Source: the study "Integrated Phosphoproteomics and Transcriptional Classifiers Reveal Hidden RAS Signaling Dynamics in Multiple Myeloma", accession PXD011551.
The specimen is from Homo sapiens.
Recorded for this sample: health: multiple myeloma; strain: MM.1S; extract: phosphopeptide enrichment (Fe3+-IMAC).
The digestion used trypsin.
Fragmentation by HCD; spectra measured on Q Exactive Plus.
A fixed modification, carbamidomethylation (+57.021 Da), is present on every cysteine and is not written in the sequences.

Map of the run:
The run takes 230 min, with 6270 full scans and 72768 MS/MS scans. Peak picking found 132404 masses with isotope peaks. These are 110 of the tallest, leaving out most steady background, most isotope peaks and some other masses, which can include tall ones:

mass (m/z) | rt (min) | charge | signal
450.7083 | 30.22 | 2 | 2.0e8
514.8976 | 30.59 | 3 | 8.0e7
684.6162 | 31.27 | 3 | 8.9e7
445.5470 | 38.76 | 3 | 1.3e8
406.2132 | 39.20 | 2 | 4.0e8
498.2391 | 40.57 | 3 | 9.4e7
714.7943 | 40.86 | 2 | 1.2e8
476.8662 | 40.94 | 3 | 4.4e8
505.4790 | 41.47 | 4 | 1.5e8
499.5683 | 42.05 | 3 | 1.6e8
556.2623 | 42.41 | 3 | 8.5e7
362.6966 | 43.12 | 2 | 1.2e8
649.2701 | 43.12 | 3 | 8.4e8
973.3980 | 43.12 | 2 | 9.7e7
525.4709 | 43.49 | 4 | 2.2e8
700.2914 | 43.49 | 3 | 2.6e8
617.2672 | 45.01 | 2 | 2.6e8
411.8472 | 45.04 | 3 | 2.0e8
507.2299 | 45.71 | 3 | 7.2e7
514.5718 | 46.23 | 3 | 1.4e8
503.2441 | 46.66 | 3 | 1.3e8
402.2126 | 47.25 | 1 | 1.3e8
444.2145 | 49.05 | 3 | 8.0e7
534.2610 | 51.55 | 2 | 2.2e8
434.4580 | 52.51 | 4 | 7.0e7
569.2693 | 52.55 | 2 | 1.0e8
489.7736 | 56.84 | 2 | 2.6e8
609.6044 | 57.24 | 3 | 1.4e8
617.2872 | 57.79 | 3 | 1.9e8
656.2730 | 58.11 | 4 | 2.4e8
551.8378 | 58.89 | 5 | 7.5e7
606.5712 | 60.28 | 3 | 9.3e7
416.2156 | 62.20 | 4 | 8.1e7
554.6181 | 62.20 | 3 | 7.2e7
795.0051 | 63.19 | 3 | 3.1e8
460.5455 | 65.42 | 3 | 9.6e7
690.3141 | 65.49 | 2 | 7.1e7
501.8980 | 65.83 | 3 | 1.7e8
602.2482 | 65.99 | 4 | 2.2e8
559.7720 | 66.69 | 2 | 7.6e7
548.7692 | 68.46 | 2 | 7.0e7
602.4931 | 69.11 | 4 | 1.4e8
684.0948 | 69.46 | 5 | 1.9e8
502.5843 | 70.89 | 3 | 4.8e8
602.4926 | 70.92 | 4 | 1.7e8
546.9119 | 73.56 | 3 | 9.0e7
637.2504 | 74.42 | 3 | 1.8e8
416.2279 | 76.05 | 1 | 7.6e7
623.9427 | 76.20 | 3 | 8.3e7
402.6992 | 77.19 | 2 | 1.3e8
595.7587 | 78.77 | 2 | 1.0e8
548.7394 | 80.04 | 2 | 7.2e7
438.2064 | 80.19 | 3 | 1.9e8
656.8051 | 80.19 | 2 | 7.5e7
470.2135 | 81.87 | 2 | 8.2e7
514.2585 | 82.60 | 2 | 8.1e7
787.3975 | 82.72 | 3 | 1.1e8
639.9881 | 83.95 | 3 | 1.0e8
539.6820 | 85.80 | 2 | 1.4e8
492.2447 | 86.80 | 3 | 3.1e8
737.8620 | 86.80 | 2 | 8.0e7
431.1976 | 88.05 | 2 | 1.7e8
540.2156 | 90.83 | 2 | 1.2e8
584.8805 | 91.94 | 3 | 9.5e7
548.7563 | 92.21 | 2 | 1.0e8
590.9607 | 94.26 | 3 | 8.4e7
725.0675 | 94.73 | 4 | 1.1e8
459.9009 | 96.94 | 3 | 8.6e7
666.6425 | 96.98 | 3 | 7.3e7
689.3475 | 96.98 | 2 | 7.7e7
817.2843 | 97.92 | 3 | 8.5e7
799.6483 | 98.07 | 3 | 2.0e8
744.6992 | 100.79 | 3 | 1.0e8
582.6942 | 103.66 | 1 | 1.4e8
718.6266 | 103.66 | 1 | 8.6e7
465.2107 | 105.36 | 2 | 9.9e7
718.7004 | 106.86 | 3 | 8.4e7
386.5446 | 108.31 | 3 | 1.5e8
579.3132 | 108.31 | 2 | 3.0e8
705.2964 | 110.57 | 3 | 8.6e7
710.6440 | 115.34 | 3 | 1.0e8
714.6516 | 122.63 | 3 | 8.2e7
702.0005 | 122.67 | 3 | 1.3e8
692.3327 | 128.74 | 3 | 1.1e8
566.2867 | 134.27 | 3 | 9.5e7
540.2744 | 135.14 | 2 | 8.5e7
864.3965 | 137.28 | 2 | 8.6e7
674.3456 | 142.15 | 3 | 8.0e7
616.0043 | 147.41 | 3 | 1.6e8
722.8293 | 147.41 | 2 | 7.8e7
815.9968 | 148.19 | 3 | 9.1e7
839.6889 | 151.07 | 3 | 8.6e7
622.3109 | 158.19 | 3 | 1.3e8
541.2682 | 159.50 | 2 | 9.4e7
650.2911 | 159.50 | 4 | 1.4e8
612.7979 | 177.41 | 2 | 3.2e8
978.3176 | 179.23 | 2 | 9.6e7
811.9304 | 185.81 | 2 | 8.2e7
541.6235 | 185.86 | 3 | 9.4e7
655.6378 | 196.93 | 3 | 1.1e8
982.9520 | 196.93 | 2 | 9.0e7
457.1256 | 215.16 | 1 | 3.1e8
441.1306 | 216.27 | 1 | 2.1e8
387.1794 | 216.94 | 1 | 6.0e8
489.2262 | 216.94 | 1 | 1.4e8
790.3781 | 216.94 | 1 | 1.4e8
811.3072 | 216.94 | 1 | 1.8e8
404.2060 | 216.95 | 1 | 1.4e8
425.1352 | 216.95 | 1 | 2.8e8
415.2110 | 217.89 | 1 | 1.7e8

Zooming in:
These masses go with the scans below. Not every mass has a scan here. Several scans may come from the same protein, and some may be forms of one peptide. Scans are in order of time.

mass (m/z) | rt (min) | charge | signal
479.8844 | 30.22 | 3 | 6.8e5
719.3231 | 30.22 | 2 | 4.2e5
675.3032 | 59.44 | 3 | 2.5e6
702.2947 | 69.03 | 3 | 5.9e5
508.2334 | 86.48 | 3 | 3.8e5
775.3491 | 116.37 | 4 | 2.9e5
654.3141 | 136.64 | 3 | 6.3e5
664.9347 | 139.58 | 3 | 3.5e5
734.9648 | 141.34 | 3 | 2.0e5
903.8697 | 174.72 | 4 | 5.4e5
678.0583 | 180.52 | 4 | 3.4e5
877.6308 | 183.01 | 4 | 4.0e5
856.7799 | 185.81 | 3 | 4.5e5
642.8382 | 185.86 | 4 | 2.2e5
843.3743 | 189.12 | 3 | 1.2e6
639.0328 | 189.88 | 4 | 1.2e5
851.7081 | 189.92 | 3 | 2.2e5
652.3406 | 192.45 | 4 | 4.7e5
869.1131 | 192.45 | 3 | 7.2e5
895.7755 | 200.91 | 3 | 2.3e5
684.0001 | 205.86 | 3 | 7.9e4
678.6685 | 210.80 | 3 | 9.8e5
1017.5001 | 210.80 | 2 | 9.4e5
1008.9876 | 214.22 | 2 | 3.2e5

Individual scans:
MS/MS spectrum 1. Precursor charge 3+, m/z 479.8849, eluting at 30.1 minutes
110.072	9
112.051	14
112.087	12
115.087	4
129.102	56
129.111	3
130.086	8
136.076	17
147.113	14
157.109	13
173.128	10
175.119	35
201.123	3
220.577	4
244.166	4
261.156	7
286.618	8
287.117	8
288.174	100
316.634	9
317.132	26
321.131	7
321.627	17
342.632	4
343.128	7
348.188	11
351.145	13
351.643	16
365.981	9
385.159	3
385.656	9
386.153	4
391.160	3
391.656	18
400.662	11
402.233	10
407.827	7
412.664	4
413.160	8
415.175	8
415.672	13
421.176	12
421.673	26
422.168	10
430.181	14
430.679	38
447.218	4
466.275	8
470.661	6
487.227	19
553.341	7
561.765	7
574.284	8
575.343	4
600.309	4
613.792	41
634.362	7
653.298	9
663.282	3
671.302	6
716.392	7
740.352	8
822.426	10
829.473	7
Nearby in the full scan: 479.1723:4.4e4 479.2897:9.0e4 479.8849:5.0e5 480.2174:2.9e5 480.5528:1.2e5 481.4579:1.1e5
Rank 1: ISQRDPS[+79.9663]PESNK, probability 90%
Source protein: Polyhomeotic-like protein 3 (PHC3, Q8NDX5)
Marked peaks: imm R-NH3 (112.087); y1-H2O (129.102); y1-NH3 (130.086); y1 (147.113); a2 (173.128); b2 (201.123); y2 (261.156); y3 (348.188); y5 (574.284); b5 (600.309); y11-H3PO4++ (613.792); y7-H3PO4 (740.352)

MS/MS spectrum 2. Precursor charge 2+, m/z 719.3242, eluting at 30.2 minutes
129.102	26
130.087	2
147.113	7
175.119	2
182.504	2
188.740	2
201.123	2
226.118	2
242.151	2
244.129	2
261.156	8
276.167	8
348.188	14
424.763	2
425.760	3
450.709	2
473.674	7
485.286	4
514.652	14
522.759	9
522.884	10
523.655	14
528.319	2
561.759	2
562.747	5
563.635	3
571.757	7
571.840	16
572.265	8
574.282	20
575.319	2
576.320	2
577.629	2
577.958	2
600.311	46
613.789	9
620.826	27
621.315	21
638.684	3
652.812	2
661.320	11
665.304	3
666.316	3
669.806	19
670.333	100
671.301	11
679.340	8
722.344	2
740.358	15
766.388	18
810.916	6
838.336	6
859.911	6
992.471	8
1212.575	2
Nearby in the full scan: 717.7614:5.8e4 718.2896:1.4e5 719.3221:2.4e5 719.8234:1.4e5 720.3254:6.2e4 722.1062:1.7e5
Same neutral mass as scan 1, at another charge and at about the same time. Recurring here: that scan's b2, b5, y1, y2, y3 and y5.
Rank 1: ISQRDPS[+79.9663]PESNK, probability 99%
Source protein: Polyhomeotic-like protein 3 (PHC3, Q8NDX5)
Marked peaks: y1-H2O (129.102); y1-NH3 (130.087); y1 (147.113); b2 (201.123); y2-NH3 (244.129); y2 (261.156); y3 (348.188); b4 (485.286); y5 (574.282); b5 (600.311); y11-H3PO4++ (613.789); precursor-H3PO4++ (670.333); y7-H3PO4 (740.358); b7-H3PO4 (766.388); y7 (838.336); b9-H3PO4 (992.471)

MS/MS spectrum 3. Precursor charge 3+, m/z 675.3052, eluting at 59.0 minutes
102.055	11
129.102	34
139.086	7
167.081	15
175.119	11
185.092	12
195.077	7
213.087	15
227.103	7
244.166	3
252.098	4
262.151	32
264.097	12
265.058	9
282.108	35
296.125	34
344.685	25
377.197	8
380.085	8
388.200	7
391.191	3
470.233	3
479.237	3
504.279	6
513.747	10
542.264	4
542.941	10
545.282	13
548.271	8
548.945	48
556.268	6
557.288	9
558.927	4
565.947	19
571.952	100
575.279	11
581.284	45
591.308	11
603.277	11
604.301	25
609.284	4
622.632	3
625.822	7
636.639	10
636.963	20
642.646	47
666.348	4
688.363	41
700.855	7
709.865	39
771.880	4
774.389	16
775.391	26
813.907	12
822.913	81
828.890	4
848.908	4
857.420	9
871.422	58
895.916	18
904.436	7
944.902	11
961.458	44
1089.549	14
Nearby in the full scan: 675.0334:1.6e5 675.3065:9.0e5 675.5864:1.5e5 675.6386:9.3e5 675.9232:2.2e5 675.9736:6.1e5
Rank 1: DPS[+79.9663]PESNKKGESPSLESR, probability 99%
Source protein: Polyhomeotic-like protein 3 (PHC3, Q8NDX5)
Marked peaks: imm E (102.055); y1 (175.119); a2 (185.092); b2-H2O (195.077); b2 (213.087); internal PE (227.103); y2 (262.151); internal PS[+79.9663] (265.058); b3-H3PO4 (282.108); y6++ (344.685); b3 (380.085); y7++ (388.200); y3 (391.191); y4 (504.279); y10++ (545.282); y15+++ (548.945); y5 (591.308); y17+++ (636.963); precursor-H3PO4+++ (642.646); y12++ (666.348); y6 (688.363); y13-H2O++ (700.855); y13++ (709.865); y14++ (774.389); y7 (775.391); y15-H2O++ (813.907); y15++ (822.913); y16-H3PO4++ (857.420); y8 (904.436); y9 (961.458); y10 (1089.549)

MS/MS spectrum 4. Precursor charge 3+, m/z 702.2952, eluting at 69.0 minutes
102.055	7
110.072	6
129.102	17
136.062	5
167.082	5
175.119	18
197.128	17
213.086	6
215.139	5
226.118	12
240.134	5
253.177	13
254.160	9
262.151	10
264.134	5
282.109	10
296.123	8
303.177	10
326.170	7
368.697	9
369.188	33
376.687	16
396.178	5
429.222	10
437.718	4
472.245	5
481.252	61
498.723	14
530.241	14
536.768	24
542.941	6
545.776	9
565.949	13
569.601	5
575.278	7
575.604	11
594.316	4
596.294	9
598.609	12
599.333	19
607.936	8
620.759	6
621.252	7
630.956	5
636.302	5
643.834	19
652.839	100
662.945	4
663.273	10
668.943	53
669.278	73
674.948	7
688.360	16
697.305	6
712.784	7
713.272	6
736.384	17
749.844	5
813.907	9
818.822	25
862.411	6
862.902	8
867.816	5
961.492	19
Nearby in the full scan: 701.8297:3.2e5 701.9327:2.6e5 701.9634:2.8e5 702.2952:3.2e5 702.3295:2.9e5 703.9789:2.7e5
Rank 1: DPS[+79.9663]PESNKKGES[+79.9663]PSLESR with an M+1 precursor, probability 60%; alternatively DPS[+79.9663]PES[+79.9663]NKKGESPSLESR with an M+1 precursor, probability 20%
Source protein: Polyhomeotic-like protein 3 (PHC3, Q8NDX5), if the peptide is right
Marked peaks under the best match: imm E (102.055); y1 (175.119); b2 (213.086); y2 (262.151); b3-H3PO4 (282.109); y15+++ (575.604); y6 (688.360); y13++ (749.844); y15-H3PO4++ (813.907); y15++ (862.902)

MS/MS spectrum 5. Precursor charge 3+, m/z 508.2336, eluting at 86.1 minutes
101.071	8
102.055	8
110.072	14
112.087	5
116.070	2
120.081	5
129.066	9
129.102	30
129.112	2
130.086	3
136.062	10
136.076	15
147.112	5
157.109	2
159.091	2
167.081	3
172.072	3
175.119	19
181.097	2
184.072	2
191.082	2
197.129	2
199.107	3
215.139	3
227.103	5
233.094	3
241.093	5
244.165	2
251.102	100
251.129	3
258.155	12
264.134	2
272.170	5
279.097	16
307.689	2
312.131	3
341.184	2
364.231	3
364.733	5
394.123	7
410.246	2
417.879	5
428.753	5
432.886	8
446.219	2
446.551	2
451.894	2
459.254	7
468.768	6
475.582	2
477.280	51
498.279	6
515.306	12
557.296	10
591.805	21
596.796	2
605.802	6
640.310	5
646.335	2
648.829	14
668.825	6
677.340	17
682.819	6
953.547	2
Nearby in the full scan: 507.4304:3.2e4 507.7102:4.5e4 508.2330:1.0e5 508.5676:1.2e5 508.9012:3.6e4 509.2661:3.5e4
Rank 1: AGNS[+79.9663]CPELVPSRR, probability 99%
Source protein: Transforming acidic coiled-coil-containing protein 1 (TACC1, O75410)
Marked peaks: a2 (101.071); imm E (102.055); imm R-NH3 (112.087); b2 (129.066); y1-H2O (157.109); y1 (175.119); y4++ (258.155); y5++ (307.689); b4-H3PO4 (312.131); y6++ (364.231); y7++ (428.753); y8-NH3++ (468.768); y8++ (477.280); y4-NH3 (498.279); y4 (515.306); y9++ (557.296); y10-H3PO4++ (591.805); y11-H3PO4++ (648.829); y12-H3PO4++ (677.340); y8 (953.547)

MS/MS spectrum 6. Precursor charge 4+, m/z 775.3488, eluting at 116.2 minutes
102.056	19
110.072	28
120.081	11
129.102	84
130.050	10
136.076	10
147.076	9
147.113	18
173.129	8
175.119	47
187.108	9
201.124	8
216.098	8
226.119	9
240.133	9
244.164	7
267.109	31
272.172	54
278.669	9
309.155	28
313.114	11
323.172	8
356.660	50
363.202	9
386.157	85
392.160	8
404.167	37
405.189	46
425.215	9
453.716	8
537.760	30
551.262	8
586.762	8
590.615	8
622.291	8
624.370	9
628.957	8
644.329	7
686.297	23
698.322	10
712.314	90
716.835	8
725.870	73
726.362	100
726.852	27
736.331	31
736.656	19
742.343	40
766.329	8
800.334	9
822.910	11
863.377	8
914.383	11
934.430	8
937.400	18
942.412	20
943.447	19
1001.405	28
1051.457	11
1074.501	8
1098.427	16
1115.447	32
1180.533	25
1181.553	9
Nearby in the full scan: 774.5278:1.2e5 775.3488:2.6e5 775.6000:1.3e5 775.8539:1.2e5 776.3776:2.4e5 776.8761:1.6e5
Rank 1: HEHPPNPPVS[+79.9663]PGKTVNDVNSNNNM[+15.9949]SYR with an M+1 precursor, probability 95%
Source protein: Activating transcription factor 7-interacting protein 1 (ATF7IP, Q6VMQ6)
Marked peaks: imm E (102.056); imm H (110.072); imm Y (136.076); internal TV-CO (173.129); y1 (175.119); internal TV (201.124); b2 (267.109); internal PPN (309.155); b6++ (356.660); b3-H2O (386.157); y6-NH3++ (392.160); b3 (404.167); b7++ (405.189); y3 (425.215); b8++ (453.716); b10-H3PO4++ (537.760); y5-CH4SO (622.291); y5 (686.297); b6 (712.314); y6 (800.334); y7 (914.383); b17++ (942.412); y8 (1001.405); y9-CH4SO (1051.457); b10-H3PO4 (1074.501); y9-NH3 (1098.427); y9 (1115.447)

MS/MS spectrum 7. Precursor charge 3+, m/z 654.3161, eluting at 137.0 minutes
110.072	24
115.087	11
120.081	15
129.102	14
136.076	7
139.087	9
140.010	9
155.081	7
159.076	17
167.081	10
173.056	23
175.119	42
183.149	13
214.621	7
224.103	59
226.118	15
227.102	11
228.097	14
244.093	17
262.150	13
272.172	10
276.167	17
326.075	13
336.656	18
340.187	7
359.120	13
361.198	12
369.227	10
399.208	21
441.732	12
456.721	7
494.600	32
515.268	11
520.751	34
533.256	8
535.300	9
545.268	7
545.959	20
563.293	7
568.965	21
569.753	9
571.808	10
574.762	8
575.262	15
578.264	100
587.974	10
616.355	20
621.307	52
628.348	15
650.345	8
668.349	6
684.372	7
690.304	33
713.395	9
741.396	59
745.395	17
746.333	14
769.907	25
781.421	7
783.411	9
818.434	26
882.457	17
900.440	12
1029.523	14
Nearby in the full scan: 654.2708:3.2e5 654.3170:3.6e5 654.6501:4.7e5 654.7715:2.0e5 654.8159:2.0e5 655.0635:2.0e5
Rank 1: TGS[+79.9663]PGPELLFHEGQQKR, probability 95%
Source protein: Zinc finger MYM-type protein 3 (ZMYM3, Q14202)
Marked peaks: imm H (110.072); imm F (120.081); b2 (159.076); y1 (175.119); b3-H3PO4 (228.097); b3 (326.075); internal PEL (340.187); y7++ (441.732); y8++ (515.268); y14+++ (545.959); y9-NH3++ (563.293); y9++ (571.808); y5 (616.355); y10++ (628.348); y12++ (741.396); y6 (745.395); y13++ (769.907); y14++ (818.434); y7 (882.457); y8 (1029.523)

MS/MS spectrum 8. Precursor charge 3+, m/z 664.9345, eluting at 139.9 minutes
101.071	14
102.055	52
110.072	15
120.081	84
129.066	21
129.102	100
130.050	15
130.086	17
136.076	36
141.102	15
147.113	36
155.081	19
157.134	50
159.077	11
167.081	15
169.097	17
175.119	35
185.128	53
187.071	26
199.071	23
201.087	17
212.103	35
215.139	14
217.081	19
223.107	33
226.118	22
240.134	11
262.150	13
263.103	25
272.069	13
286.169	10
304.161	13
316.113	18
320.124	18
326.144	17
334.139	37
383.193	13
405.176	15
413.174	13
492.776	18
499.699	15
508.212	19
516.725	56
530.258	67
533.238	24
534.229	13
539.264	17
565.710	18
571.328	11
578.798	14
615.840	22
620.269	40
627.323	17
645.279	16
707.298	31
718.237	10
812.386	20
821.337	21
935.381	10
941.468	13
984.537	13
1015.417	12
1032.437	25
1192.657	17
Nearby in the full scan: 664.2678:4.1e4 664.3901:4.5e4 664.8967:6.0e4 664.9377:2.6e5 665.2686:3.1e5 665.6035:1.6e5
Rank 1: IAFDAESEPNNSSGS[+79.9663]MEK, probability 85%; alternatively IAFDAESEPNNSS[+79.9663]GSMEK, probability 5%
Source protein: Engulfment and cell motility protein 1 (ELMO1, Q92556)
Marked peaks under the best match: imm E (102.055); imm F (120.081); y1-H2O (129.102); y1-NH3 (130.086); y1 (147.113); a2 (157.134); b2 (185.128); y5++ (316.113); internal PNN (326.144); internal AFD (334.139); internal AFDA (405.176); internal PNNS (413.174); y10-H3PO4++ (516.725); y5-H3PO4 (533.238); y10++ (565.710); y6-H3PO4 (620.269); y7-H3PO4 (707.298); y6 (718.237); y8-H3PO4 (821.337); y9-H3PO4 (935.381); y10-H3PO4 (1032.437)

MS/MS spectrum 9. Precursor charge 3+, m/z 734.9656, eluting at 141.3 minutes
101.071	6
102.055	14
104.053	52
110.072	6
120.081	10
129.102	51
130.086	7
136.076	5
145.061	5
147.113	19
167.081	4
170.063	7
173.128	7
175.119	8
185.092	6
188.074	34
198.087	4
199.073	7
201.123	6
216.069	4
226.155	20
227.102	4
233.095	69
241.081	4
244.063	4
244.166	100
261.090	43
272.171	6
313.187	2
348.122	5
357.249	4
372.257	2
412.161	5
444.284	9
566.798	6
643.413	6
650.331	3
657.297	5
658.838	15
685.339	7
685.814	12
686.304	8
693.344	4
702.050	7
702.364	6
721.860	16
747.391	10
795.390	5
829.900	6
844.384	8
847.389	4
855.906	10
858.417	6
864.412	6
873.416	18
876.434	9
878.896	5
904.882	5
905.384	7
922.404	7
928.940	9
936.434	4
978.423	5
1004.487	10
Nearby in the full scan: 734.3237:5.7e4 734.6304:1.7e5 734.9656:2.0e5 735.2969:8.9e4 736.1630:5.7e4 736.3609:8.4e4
Rank 1: MESS[+79.9663]FGS[+79.9663]PSKQESSESLPK with an M+1 precursor, probability 98%
Source protein: Activating transcription factor 7-interacting protein 1 (ATF7IP, Q6VMQ6)
Marked peaks: imm Q (101.071); imm E (102.055); imm M (104.053); imm F (120.081); y1-H2O (129.102); y1-NH3 (130.086); y1 (147.113); internal PS-H2O (167.081); internal SL-CO (173.128); internal PS (185.092); internal SL (201.123); y2-H2O (226.155); a2 (233.095); y2 (244.166); b2 (261.090); internal PSK (313.187); b3 (348.122); y3 (357.249); y4 (444.284); y10++ (566.798); y12-NH3++ (650.331); y12++ (658.838); y13-H3PO4++ (693.344); y14-H3PO4++ (721.860); y7 (747.391); y15-H3PO4++ (795.390); y15++ (844.384); y8-H2O (858.417); y8 (876.434); y16-H3PO4++ (878.896); y17-H3PO4++ (922.404); y9 (1004.487)

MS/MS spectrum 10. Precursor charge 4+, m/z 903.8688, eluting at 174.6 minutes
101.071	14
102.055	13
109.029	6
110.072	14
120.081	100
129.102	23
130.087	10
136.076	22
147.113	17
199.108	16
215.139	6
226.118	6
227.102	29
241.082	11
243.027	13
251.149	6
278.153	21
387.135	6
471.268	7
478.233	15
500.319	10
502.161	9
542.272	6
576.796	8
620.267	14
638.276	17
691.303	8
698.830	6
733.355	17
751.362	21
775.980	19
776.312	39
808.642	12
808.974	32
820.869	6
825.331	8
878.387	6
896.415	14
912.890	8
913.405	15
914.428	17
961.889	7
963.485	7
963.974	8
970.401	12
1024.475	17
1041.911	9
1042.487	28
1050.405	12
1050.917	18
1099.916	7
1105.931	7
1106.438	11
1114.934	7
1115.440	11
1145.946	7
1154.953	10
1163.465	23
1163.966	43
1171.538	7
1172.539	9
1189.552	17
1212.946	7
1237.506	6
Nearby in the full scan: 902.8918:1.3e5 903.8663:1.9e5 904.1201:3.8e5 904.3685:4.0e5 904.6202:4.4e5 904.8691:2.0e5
Rank 1: EEEIHIYQFPECDS[+79.9663]DEDEDFKRQDAEMK, probability 99%
Source protein: Septin-1 (SEPTIN1, Q8WYJ6)
Marked peaks: imm Q (101.071); a1 (102.055); imm H (110.072); imm F (120.081); y1-H2O (129.102); y1-NH3 (130.087); imm Y (136.076); y1 (147.113); internal PE-CO (199.108); internal PE (227.102); b2-H2O (241.082); internal IH (251.149); y2 (278.153); internal PEC (387.135); y4 (478.233); internal PECD (502.161); internal HIYQ (542.272); y9++ (576.796); b5-H2O (620.267); b5 (638.276); y11++ (698.830); b6-H2O (733.355); b6 (751.362); y19+++ (808.642); y19+++ 13C (808.974); y13++ (820.869); y14++ (878.387); b7-H2O (896.415); y15-H3PO4++ (912.890); b7 (914.428); y15++ (961.889); y16-H3PO4++ (970.401); b8-H2O (1024.475); b8 (1042.487); y18-H3PO4++ (1114.934); y18-H3PO4++ 13C (1115.440); y19-H3PO4++ (1163.465); y19-H3PO4++ 13C (1163.966); b9-H2O (1171.538); b9-NH3 (1172.539); b9 (1189.552)

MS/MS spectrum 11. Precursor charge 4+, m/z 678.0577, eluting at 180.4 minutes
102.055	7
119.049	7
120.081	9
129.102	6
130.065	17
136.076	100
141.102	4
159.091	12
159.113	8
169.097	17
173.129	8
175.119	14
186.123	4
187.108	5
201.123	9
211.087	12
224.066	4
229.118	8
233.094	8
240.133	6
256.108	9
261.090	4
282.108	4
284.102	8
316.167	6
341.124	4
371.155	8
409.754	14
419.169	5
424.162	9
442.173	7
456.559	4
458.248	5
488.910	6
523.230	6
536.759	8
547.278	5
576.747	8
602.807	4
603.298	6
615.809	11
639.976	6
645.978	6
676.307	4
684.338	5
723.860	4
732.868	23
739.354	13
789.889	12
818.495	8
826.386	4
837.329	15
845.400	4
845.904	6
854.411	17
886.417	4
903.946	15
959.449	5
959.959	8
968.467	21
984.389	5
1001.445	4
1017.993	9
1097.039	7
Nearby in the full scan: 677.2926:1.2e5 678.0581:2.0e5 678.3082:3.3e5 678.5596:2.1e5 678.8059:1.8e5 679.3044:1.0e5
Rank 1: YS[+79.9663]WGTVEVENPHHCDFLNLRR, probability 95%
Source protein: Septin-1 (SEPTIN1, Q8WYJ6)
Marked peaks: imm E (102.055); imm F (120.081); imm Y (136.076); imm W (159.091); internal TV-CO (173.129); y1 (175.119); internal TV (201.123); internal VE (229.118); b2-H3PO4 (233.094); y6++ (409.754); b3-H3PO4 (419.169); y10+++ (456.559); y11+++ (488.910); y8++ (547.278); y9++ (615.809); y15+++ (645.978); b6-H3PO4 (676.307); y10++ (684.338); y11-H2O++ (723.860); y11++ (732.868); y12++ (789.889); y6 (818.495); y13-H2O++ (845.400); y13-NH3++ (845.904); y13++ (854.411); y14++ (903.946); y15-H2O++ (959.449); y15-NH3++ (959.959); y15++ (968.467); b8-H2O (984.389); y16++ (1017.993); y18++ (1097.039)

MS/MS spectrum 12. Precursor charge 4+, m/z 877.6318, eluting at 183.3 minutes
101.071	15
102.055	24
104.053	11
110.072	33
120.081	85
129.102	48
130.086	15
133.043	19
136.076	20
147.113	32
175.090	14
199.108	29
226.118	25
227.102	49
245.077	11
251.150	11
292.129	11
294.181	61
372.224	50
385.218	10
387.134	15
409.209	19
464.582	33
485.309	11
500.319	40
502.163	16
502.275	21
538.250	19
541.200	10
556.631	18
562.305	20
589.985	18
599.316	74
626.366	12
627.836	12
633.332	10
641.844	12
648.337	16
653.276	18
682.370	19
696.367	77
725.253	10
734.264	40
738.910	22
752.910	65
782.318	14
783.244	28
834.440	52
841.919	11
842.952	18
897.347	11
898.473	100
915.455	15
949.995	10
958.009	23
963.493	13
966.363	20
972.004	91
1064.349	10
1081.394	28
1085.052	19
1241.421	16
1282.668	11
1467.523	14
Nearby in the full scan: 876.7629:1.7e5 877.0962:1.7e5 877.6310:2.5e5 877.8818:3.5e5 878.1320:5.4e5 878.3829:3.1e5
Rank 1: IRDQLKEEEIHIYQFPECDS[+79.9663]DEDEDFK, probability 99%
Source protein: Septin-1 (SEPTIN1, Q8WYJ6)
Marked peaks: imm Q (101.071); imm E (102.055); imm H (110.072); imm F (120.081); y1-H2O (129.102); y1-NH3 (130.086); imm C(cam) (133.043); imm Y (136.076); y1 (147.113); internal PE-CO (199.108); internal PE (227.102); internal DE (245.077); internal IH (251.150); internal YQ (292.129); y2 (294.181); b3 (385.218); internal PEC (387.134); y3 (409.209); b11+++ (464.582); internal PECD (502.163); b12+++ (502.275); y4 (538.250); y9-H3PO4++ (541.200); b13+++ (556.631); b14+++ (599.316); b5 (626.366); b10++ (627.836); b15+++ (648.337); y5 (653.276); b11++ (696.367); y12-H3PO4++ (734.264); b12++ (752.910); y6 (782.318); b13++ (834.440); y7 (897.347); b14++ (898.473); b15-NH3++ (963.493); y8-H3PO4 (966.363); b15++ (972.004); y8 (1064.349); y9-H3PO4 (1081.394); b17++ (1085.052); y10-H3PO4 (1241.421); y12-H3PO4 (1467.523)

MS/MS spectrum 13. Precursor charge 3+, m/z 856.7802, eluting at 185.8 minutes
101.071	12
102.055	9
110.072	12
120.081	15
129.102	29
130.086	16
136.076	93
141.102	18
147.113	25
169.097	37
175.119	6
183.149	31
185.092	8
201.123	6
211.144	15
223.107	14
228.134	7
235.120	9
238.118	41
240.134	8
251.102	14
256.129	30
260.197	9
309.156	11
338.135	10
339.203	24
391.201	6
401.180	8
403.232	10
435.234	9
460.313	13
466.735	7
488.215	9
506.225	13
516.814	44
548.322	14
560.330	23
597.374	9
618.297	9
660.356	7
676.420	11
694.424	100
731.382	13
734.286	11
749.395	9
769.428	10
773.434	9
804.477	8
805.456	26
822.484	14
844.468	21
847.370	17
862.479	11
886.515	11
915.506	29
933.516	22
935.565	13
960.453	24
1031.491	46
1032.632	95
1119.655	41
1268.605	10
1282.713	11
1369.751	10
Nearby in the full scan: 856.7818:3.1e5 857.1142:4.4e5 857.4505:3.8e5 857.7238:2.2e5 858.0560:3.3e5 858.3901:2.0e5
Rank 1: TS[+79.9663]SIHQLIAPASYSPIQPHSLIK, probability 50%; alternatively TSS[+79.9663]IHQLIAPASYSPIQPHSLIK, probability 40%; alternatively T[+79.9663]SSIHQLIAPASYSPIQPHSLIK, probability 5%
Source protein: Polyhomeotic-like protein 3 (PHC3, Q8NDX5)
Marked peaks under the best match: imm Q (101.071); imm H (110.072); y1-H2O (129.102); y1-NH3 (130.086); imm Y (136.076); internal AP-CO (141.102); y1 (147.113); internal AP (169.097); internal PI-CO (183.149); internal SP (185.092); internal SI (201.123); internal PI (211.144); internal SY-CO (223.107); internal PH (235.120); internal PAS-H2O (238.118); internal APA (240.134); internal SY (251.102); internal PAS (256.129); y2 (260.197); internal SYS (338.135); y6-NH3++ (339.203); y7-NH3++ (403.232); internal PHSL (435.234); y4 (460.313); internal PASYS (506.225); y9++ (516.814); internal PHSLI (548.322); y10++ (560.330); y5 (597.374); y6-H2O (676.420); y6 (694.424); b6 (734.286); b7-H3PO4 (749.395); y14++ (769.428); y7-H2O (804.477); y7-NH3 (805.456); y7 (822.484); b7 (847.370); b8-H3PO4 (862.479); b9-H3PO4 (933.516); y8 (935.565); b8 (960.453); b9 (1031.491); y10 (1119.655); b12-H2O (1268.605); y11 (1282.713); y12 (1369.751)

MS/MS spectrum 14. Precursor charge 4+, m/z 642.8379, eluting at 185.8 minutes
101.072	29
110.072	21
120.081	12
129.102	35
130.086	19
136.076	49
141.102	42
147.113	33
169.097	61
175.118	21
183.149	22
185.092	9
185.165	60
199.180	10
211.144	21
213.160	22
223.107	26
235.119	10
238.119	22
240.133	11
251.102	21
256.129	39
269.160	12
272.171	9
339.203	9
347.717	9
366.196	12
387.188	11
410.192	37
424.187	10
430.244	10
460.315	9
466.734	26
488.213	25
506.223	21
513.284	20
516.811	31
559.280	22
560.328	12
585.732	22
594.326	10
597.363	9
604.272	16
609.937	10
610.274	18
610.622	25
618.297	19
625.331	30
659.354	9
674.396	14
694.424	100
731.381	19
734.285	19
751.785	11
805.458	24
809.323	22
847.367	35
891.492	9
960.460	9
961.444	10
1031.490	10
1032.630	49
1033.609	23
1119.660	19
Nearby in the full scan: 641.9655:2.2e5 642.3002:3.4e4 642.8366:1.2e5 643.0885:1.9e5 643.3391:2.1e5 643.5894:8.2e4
Rank 1: TS[+79.9663]SIHQLIAPASYSPIQPHSLIK, probability 40%; alternatively TSS[+79.9663]IHQLIAPASYSPIQPHSLIK, probability 30%; alternatively T[+79.9663]SSIHQLIAPASYSPIQPHSLIK, probability 15%
Source protein: Polyhomeotic-like protein 3 (PHC3, Q8NDX5)
Marked peaks under the best match: imm Q (101.072); imm H (110.072); y1-H2O (129.102); y1-NH3 (130.086); imm Y (136.076); y1 (147.113); internal PAS-H2O (238.119); internal APA (240.133); internal PAS (256.129); y6-NH3++ (339.203); y6++ (347.717); b7++ (424.187); y4 (460.315); internal PASYS (506.223); y14+++ (513.284); y9++ (516.811); y10++ (560.328); y5 (597.363); y6 (694.424); b6 (734.285); y7-NH3 (805.458); b7 (847.367); b8 (960.460); b9 (1031.490); y9 (1032.630); y10 (1119.660)

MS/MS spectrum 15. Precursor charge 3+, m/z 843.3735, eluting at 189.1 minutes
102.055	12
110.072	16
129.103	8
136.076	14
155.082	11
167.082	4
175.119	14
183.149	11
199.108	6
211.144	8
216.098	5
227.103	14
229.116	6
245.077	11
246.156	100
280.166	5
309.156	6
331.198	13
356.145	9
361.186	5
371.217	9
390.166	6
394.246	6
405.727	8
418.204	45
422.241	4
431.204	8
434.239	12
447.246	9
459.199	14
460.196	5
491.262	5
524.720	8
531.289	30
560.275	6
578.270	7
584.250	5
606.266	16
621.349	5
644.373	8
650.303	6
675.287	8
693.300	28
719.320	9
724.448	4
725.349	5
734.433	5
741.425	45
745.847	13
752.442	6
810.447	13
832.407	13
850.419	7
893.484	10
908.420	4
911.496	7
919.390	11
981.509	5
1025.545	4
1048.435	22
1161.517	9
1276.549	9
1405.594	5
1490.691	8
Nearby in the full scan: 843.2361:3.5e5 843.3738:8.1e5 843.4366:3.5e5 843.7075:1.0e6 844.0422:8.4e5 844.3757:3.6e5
Rank 1: ASYHFSPEELDENTS[+79.9663]PLLGDAR, probability 99%
Source protein: Transforming acidic coiled-coil-containing protein 1 (TACC1, O75410)
Marked peaks: imm E (102.055); imm H (110.072); imm Y (136.076); y1 (175.119); internal PL-CO (183.149); internal PE-CO (199.108); internal PL (211.144); internal NT (216.098); internal PE (227.103); internal DE (245.077); y2 (246.156); internal PEE (356.145); y3 (361.186); y7++ (371.217); y8-H3PO4++ (405.727); y4 (418.204); a4 (431.204); b4 (459.199); b8++ (460.196); b9++ (524.720); y5 (531.289); a5 (578.270); b5 (606.266); y6 (644.373); b6-H2O (675.287); b6 (693.300); y7 (741.425); y8-H3PO4 (810.447); y8 (908.420); y9-H3PO4 (911.496); b8 (919.390); y10-H3PO4 (1025.545); b9 (1048.435); b10 (1161.517); b11 (1276.549); b12 (1405.594)

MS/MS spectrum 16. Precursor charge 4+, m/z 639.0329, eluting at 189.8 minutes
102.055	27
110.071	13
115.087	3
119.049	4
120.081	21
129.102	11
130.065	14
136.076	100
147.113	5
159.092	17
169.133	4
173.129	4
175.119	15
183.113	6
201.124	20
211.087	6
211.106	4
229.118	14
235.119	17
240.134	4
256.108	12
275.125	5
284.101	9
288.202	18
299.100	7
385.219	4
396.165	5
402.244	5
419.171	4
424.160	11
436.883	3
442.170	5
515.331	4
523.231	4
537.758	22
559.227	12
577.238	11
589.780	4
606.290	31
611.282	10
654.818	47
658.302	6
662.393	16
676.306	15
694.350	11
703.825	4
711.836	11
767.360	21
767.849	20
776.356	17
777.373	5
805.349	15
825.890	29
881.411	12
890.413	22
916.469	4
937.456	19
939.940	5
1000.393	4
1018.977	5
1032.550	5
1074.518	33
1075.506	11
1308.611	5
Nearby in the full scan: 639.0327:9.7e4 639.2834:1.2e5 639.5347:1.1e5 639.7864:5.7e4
Relative to scan 11, this peptide measures about 156.10 Da lighter. The peaks in common include that scan's y1. Moved by the same mass, divided by the ion's charge: that scan's y6 to 662.393 (y5 here), y9++ to 537.758 (y8++ here), y10++ to 606.290 (y9++ here), y11++ to 654.818 (y10++ here), y11+++ to 436.883 (y10+++ here).
Rank 1: YS[+79.9663]WGTVEVENPHHCDFLNLR, probability 98%
Source protein: Septin-1 (SEPTIN1, Q8WYJ6)
Marked peaks: imm E (102.055); imm H (110.071); imm F (120.081); imm Y (136.076); imm W (159.092); internal TV-CO (173.129); y1 (175.119); internal TV-H2O (183.113); internal TV (201.124); internal VE-H2O (211.106); internal VE (229.118); internal PH (235.119); internal HH (275.125); y2 (288.202); y3-NH3 (385.219); y3 (402.244); b3-H3PO4 (419.171); y10+++ (436.883); y4 (515.331); y8++ (537.758); b5-H3PO4 (577.238); y9++ (606.290); y10++ (654.818); y5 (662.393); b6-H3PO4 (676.306); y11++ (711.836); y12-H2O++ (767.360); y12-NH3++ (767.849); y12++ (776.356); b7-H3PO4 (805.349); y13++ (825.890); y14-H2O++ (881.411); y14++ (890.413); y7 (937.456); y15++ (939.940); y17++ (1018.977); y8 (1074.518); y10 (1308.611)

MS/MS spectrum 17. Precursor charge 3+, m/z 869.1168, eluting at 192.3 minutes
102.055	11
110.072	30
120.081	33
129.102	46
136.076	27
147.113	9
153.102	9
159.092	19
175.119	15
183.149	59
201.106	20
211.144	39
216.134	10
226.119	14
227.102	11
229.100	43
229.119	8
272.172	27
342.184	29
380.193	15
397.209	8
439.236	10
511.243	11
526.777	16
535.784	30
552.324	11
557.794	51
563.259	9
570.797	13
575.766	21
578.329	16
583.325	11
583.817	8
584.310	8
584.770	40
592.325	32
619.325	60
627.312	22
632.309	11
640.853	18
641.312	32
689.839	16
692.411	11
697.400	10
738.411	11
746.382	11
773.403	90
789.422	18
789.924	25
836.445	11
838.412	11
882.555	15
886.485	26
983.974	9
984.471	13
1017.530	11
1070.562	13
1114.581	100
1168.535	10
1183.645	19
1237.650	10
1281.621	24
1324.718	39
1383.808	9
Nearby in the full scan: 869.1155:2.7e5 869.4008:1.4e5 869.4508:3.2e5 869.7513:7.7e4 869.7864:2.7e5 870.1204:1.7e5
Rank 1: SKLS[+79.9663]RQSATEIPLPMLPLADTEK, probability 50%; alternatively SKLSRQS[+79.9663]ATEIPLPMLPLADTEK, probability 20%; alternatively S[+79.9663]KLSRQSATEIPLPMLPLADTEK, probability 15%
Source protein: Septin-1 (SEPTIN1, Q8WYJ6)
Marked peaks under the best match: imm E (102.055); y1-H2O (129.102); y1 (147.113); internal IP-CO (183.149); internal PM-CO (201.106); internal IP (211.144); b2 (216.134); internal PM (229.100); internal LPM (342.184); internal PLAD (397.209); internal PLPM (439.236); b9-H2O++ (511.243); b10-H3PO4++ (535.784); internal PLPML (552.324); y10++ (557.794); b10-H2O++ (575.766); b10++ (584.770); b11-H3PO4++ (592.325); b11-H2O++ (632.309); b12-H3PO4++ (640.853); b11++ (641.312); b12++ (689.839); b13-H3PO4++ (697.400); b13++ (746.382); y7 (773.403); y8 (886.485); y9 (1017.530); b10-H3PO4 (1070.562); y10 (1114.581); b10 (1168.535); b11-H3PO4 (1183.645); b11 (1281.621); y12 (1324.718)

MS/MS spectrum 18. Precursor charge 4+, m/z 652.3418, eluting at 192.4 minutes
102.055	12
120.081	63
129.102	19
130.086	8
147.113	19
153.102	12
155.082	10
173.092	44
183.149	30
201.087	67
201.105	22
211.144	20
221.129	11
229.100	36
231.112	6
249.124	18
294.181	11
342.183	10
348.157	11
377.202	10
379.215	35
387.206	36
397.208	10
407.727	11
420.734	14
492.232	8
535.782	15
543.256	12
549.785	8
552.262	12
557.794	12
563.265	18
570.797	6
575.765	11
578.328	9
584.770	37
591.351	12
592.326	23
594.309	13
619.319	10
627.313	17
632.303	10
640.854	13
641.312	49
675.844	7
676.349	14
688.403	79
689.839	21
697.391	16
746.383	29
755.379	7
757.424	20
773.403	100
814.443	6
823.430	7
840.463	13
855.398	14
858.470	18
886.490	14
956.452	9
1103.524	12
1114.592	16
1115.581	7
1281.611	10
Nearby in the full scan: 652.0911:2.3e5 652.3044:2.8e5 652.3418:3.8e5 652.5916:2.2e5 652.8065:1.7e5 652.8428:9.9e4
Rank 1: S[+79.9663]KLSRQSATEIPLPMLPLADTEK with an M+1 precursor, probability 45%; alternatively SKLS[+79.9663]RQSATEIPLPMLPLADTEK with an M+1 precursor, probability 30%; alternatively SKLSRQS[+79.9663]ATEIPLPMLPLADTEK with an M+1 precursor, probability 15%; alternatively SKLSRQSAT[+79.9663]EIPLPMLPLADTEK with an M+1 precursor, probability 5%
Source protein: Septin-1 (SEPTIN1, Q8WYJ6)
Marked peaks under the best match: imm E (102.055); y1-H2O (129.102); y1-NH3 (130.086); y1 (147.113); internal AT-H2O (155.082); internal AT (173.092); internal IP-CO (183.149); internal PM-CO (201.105); internal IP (211.144); internal PM (229.100); internal LPM (342.183); y3 (377.202); y7++ (387.206); internal PLAD (397.208); b8-H3PO4++ (420.734); y4 (492.232); b10-H3PO4++ (535.782); y10++ (557.794); y5 (563.265); b10-H2O++ (575.765); b10++ (584.770); b11-H3PO4++ (592.326); b11-H2O++ (632.303); b12-H3PO4++ (640.854); b11++ (641.312); y6 (676.349); b12++ (689.839); b13-H3PO4++ (697.391); b13++ (746.383); y7 (773.403); b8-H3PO4 (840.463); y8 (886.490); y10 (1114.592); b11 (1281.611)

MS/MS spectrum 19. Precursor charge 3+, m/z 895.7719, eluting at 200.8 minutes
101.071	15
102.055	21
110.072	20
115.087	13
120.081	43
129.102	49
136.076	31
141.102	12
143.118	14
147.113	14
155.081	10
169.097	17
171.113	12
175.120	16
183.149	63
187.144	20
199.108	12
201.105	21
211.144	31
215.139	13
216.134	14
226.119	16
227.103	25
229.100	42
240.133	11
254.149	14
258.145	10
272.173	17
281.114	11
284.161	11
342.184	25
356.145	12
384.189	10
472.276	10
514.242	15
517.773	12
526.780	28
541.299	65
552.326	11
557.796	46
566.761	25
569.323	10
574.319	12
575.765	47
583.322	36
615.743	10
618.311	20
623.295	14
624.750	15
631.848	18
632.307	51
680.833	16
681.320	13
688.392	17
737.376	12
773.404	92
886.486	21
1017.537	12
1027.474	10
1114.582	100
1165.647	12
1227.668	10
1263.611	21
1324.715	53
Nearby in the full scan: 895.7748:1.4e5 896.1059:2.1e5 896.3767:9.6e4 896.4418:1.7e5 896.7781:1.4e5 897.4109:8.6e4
Rank 1: SKLS[+79.9663]RQS[+79.9663]ATEIPLPMLPLADTEK, probability 35%; alternatively SKLS[+79.9663]RQSAT[+79.9663]EIPLPMLPLADTEK, probability 25%; alternatively SKLSRQS[+79.9663]AT[+79.9663]EIPLPMLPLADTEK, probability 15%
Source protein: Septin-1 (SEPTIN1, Q8WYJ6), if the peptide is right
Marked peaks under the best match: imm Q (101.071); imm E (102.055); y1-H2O (129.102); y1 (147.113); b2-NH3 (199.108); b2 (216.134); y2-H2O (258.145); internal LPM (342.184); internal PLPML (552.326); y10++ (557.796); b10-H3PO4++ (575.765); b10-H2O++ (615.743); b10++ (624.750); b11-H3PO4++ (632.307); b12-H3PO4++ (680.833); b13-H3PO4++ (737.376); y7 (773.404); y8 (886.486); y9 (1017.537); y10 (1114.582); y11 (1227.668); b11-H3PO4 (1263.611); y12 (1324.715)

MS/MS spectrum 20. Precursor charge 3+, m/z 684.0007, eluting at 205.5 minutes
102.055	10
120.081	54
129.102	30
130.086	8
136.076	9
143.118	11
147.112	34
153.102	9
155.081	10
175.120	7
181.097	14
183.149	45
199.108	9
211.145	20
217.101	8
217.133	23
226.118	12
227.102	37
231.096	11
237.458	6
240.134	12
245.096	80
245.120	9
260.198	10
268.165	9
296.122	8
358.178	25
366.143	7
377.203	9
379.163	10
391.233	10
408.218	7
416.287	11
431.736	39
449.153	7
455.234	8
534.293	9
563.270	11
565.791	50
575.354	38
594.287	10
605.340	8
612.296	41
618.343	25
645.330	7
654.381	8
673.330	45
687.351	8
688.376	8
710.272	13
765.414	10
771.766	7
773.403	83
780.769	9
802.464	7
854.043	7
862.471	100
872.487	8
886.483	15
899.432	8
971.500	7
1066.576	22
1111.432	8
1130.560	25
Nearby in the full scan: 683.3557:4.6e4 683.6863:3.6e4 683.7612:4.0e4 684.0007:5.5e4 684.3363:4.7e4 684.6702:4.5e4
Rank 1: QS[+79.9663]ATEIPLPM[+15.9949]LPLADTEK, probability 50%; alternatively QSAT[+79.9663]EIPLPM[+15.9949]LPLADTEK, probability 40%
Source protein: Septin-1 (SEPTIN1, Q8WYJ6)
Marked peaks under the best match: imm E (102.055); y1-H2O (129.102); y1-NH3 (130.086); y1 (147.112); internal LPM[+15.9949] (358.178); y3 (377.203); internal PLPM[+15.9949] (455.234); y5 (563.270); y10++ (565.791); b6-H3PO4 (612.296); b6 (710.272); y7 (773.403); y8 (886.483); y10-CH4SO (1066.576); y10 (1130.560)

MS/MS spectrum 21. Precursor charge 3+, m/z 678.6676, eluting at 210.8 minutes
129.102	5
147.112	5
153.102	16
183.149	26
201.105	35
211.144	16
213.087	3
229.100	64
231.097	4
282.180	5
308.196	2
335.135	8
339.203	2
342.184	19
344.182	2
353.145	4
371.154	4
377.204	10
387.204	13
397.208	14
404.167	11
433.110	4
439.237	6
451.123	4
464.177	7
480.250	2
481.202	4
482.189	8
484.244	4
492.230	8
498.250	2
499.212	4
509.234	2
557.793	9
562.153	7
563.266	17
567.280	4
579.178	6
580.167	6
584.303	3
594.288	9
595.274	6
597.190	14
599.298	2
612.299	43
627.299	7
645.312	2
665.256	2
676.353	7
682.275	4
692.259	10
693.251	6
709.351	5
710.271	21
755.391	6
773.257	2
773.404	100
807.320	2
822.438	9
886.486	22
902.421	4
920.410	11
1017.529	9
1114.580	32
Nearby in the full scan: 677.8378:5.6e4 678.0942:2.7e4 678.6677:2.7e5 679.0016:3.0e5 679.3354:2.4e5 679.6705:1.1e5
Rank 1: QS[+79.9663]ATEIPLPMLPLADTEK, probability 85%; alternatively QSAT[+79.9663]EIPLPMLPLADTEK, probability 10%
Source protein: Septin-1 (SEPTIN1, Q8WYJ6)
Marked peaks under the best match: y1-H2O (129.102); y1 (147.112); internal IP-CO (183.149); internal PM-CO (201.105); internal IP (211.144); internal TE-H2O (213.087); internal PM (229.100); internal TE (231.097); internal PLA (282.180); internal PLP (308.196); internal LPM (342.184); internal TEI (344.182); y3 (377.204); y7++ (387.204); internal PLAD (397.208); internal PLPM (439.237); b4-NH3 (451.123); y4 (492.230); b5-H3PO4 (499.212); y10++ (557.793); y5 (563.266); b5-H2O (579.178); b5-NH3 (580.167); b5 (597.190); b6-H3PO4 (612.299); internal PLADTE (627.299); y6 (676.353); a6 (682.275); b6-H2O (692.259); b6-NH3 (693.251); b7-H3PO4 (709.351); b6 (710.271); y7-H2O (755.391); y7 (773.404); b7 (807.320); b8-H3PO4 (822.438); y8 (886.486); b8 (920.410); y9 (1017.529); y10 (1114.580)

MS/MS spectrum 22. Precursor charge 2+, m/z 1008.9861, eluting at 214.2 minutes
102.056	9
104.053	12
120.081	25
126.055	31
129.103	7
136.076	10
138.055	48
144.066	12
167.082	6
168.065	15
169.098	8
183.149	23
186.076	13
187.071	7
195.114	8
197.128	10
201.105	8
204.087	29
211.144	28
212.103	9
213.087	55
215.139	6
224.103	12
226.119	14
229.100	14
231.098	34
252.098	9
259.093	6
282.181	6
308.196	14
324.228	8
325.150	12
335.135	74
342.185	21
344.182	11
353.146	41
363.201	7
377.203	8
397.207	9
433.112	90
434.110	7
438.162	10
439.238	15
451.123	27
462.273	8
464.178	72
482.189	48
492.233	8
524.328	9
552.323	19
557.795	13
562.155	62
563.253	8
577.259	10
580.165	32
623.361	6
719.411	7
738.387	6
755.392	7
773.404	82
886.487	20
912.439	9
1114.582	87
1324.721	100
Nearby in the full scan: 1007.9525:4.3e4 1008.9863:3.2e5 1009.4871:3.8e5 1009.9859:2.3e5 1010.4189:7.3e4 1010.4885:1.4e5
Relative to scan 21, the neutral mass is about 17.02 Da lighter. Recurring here: scan 21's y3, y4, y7, y8, y10 and y10++. Moved by the same mass: scan 21's b5 to 580.165.
Rank 1: [-17.0265]-QS[+79.9663]ATEIPLPMLPLADTEK, probability 95%
Source protein: Septin-1 (SEPTIN1, Q8WYJ6)
Marked peaks: imm E (102.056); imm M (104.053); y1-H2O (129.103); internal IP-CO (183.149); internal AD (187.071); internal PM-CO (201.105); internal IP (211.144); internal TE-H2O (213.087); internal PM (229.100); internal TE (231.098); b3-H3PO4 (252.098); internal PLA (282.181); internal PLP (308.196); internal IPL (324.228); internal LPM (342.185); internal TEI (344.182); b4-H3PO4 (353.146); y3 (377.203); internal PLAD (397.207); b4-H2O (433.112); internal PLPM (439.238); b4 (451.123); b5-H3PO4 (482.189); y4 (492.233); internal PLPML (552.323); y10++ (557.795); b5-H2O (562.155); b5 (580.165); internal PMLPLA (623.361); y13++ (719.411); y7-H2O (755.392); y7 (773.404); y8 (886.487); y10 (1114.582); y12 (1324.721)

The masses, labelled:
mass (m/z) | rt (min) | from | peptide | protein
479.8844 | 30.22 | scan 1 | ISQRDPS[+79.9663]PESNK | PHC3
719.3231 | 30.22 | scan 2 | ISQRDPS[+79.9663]PESNK | PHC3
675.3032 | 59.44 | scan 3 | DPS[+79.9663]PESNKKGESPSLESR | PHC3
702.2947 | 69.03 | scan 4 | DPS[+79.9663]PESNKKGES[+79.9663]PSLESR with an M+1 precursor (uncertain) | PHC3, if the peptide is right
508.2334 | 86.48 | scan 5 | AGNS[+79.9663]CPELVPSRR | TACC1
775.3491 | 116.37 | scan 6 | HEHPPNPPVS[+79.9663]PGKTVNDVNSNNNM[+15.9949]SYR with an M+1 precursor | ATF7IP
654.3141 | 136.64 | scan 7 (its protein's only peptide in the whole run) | TGS[+79.9663]PGPELLFHEGQQKR | ZMYM3 (rests on one peptide)
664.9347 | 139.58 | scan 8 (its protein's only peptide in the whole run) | IAFDAESEPNNSSGS[+79.9663]MEK (site uncertain) | ELMO1 (rests on one peptide)
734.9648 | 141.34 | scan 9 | MESS[+79.9663]FGS[+79.9663]PSKQESSESLPK with an M+1 precursor | ATF7IP
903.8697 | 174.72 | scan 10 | EEEIHIYQFPECDS[+79.9663]DEDEDFKRQDAEMK | SEPTIN1
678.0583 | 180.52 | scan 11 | YS[+79.9663]WGTVEVENPHHCDFLNLRR | SEPTIN1
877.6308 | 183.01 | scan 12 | IRDQLKEEEIHIYQFPECDS[+79.9663]DEDEDFK | SEPTIN1
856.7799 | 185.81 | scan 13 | TS[+79.9663]SIHQLIAPASYSPIQPHSLIK (site uncertain) | PHC3
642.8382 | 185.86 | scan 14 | TS[+79.9663]SIHQLIAPASYSPIQPHSLIK (site uncertain) | PHC3
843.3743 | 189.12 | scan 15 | ASYHFSPEELDENTS[+79.9663]PLLGDAR | TACC1
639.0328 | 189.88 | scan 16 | YS[+79.9663]WGTVEVENPHHCDFLNLR | SEPTIN1
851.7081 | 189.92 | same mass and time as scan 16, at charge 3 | YS[+79.9663]WGTVEVENPHHCDFLNLR | SEPTIN1
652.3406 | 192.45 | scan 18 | S[+79.9663]KLSRQSATEIPLPMLPLADTEK with an M+1 precursor (site uncertain) | SEPTIN1
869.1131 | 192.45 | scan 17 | SKLS[+79.9663]RQSATEIPLPMLPLADTEK (site uncertain) | SEPTIN1
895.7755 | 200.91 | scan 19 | SKLS[+79.9663]RQS[+79.9663]ATEIPLPMLPLADTEK (only a guess) | SEPTIN1, if the peptide is right
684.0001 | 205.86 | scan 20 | QS[+79.9663]ATEIPLPM[+15.9949]LPLADTEK (site uncertain) | SEPTIN1
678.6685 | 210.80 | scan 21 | QS[+79.9663]ATEIPLPMLPLADTEK (site uncertain) | SEPTIN1
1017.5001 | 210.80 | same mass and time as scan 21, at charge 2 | QS[+79.9663]ATEIPLPMLPLADTEK (site uncertain) | SEPTIN1
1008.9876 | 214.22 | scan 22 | [-17.0265]-QS[+79.9663]ATEIPLPMLPLADTEK | SEPTIN1

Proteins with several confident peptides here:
- Scans 1, 2, 3, 13 and 14: 3 peptides of Polyhomeotic-like protein 3 (PHC3, Q8NDX5). These scans cover residues 257-278 and 285-307 of its 983 residues. Scan 4 may belong here too.
- Scans 5 and 15: 2 peptides of Transforming acidic coiled-coil-containing protein 1 (TACC1, O75410). These scans cover residues 215-227 and 262-283 of its 805 residues.
- Scans 6 and 9: 2 peptides of Activating transcription factor 7-interacting protein 1 (ATF7IP, Q6VMQ6). These scans cover residues 471-489 and 664-690 of its 1270 residues.
- Scans 10, 11, 12, 16, 17, 18, 20, 21 and 22: 6 peptides of Septin-1 (SEPTIN1, Q8WYJ6). These scans cover residues 192-225, 252-272 and 314-336 of its 372 residues. Scan 19 may belong here too.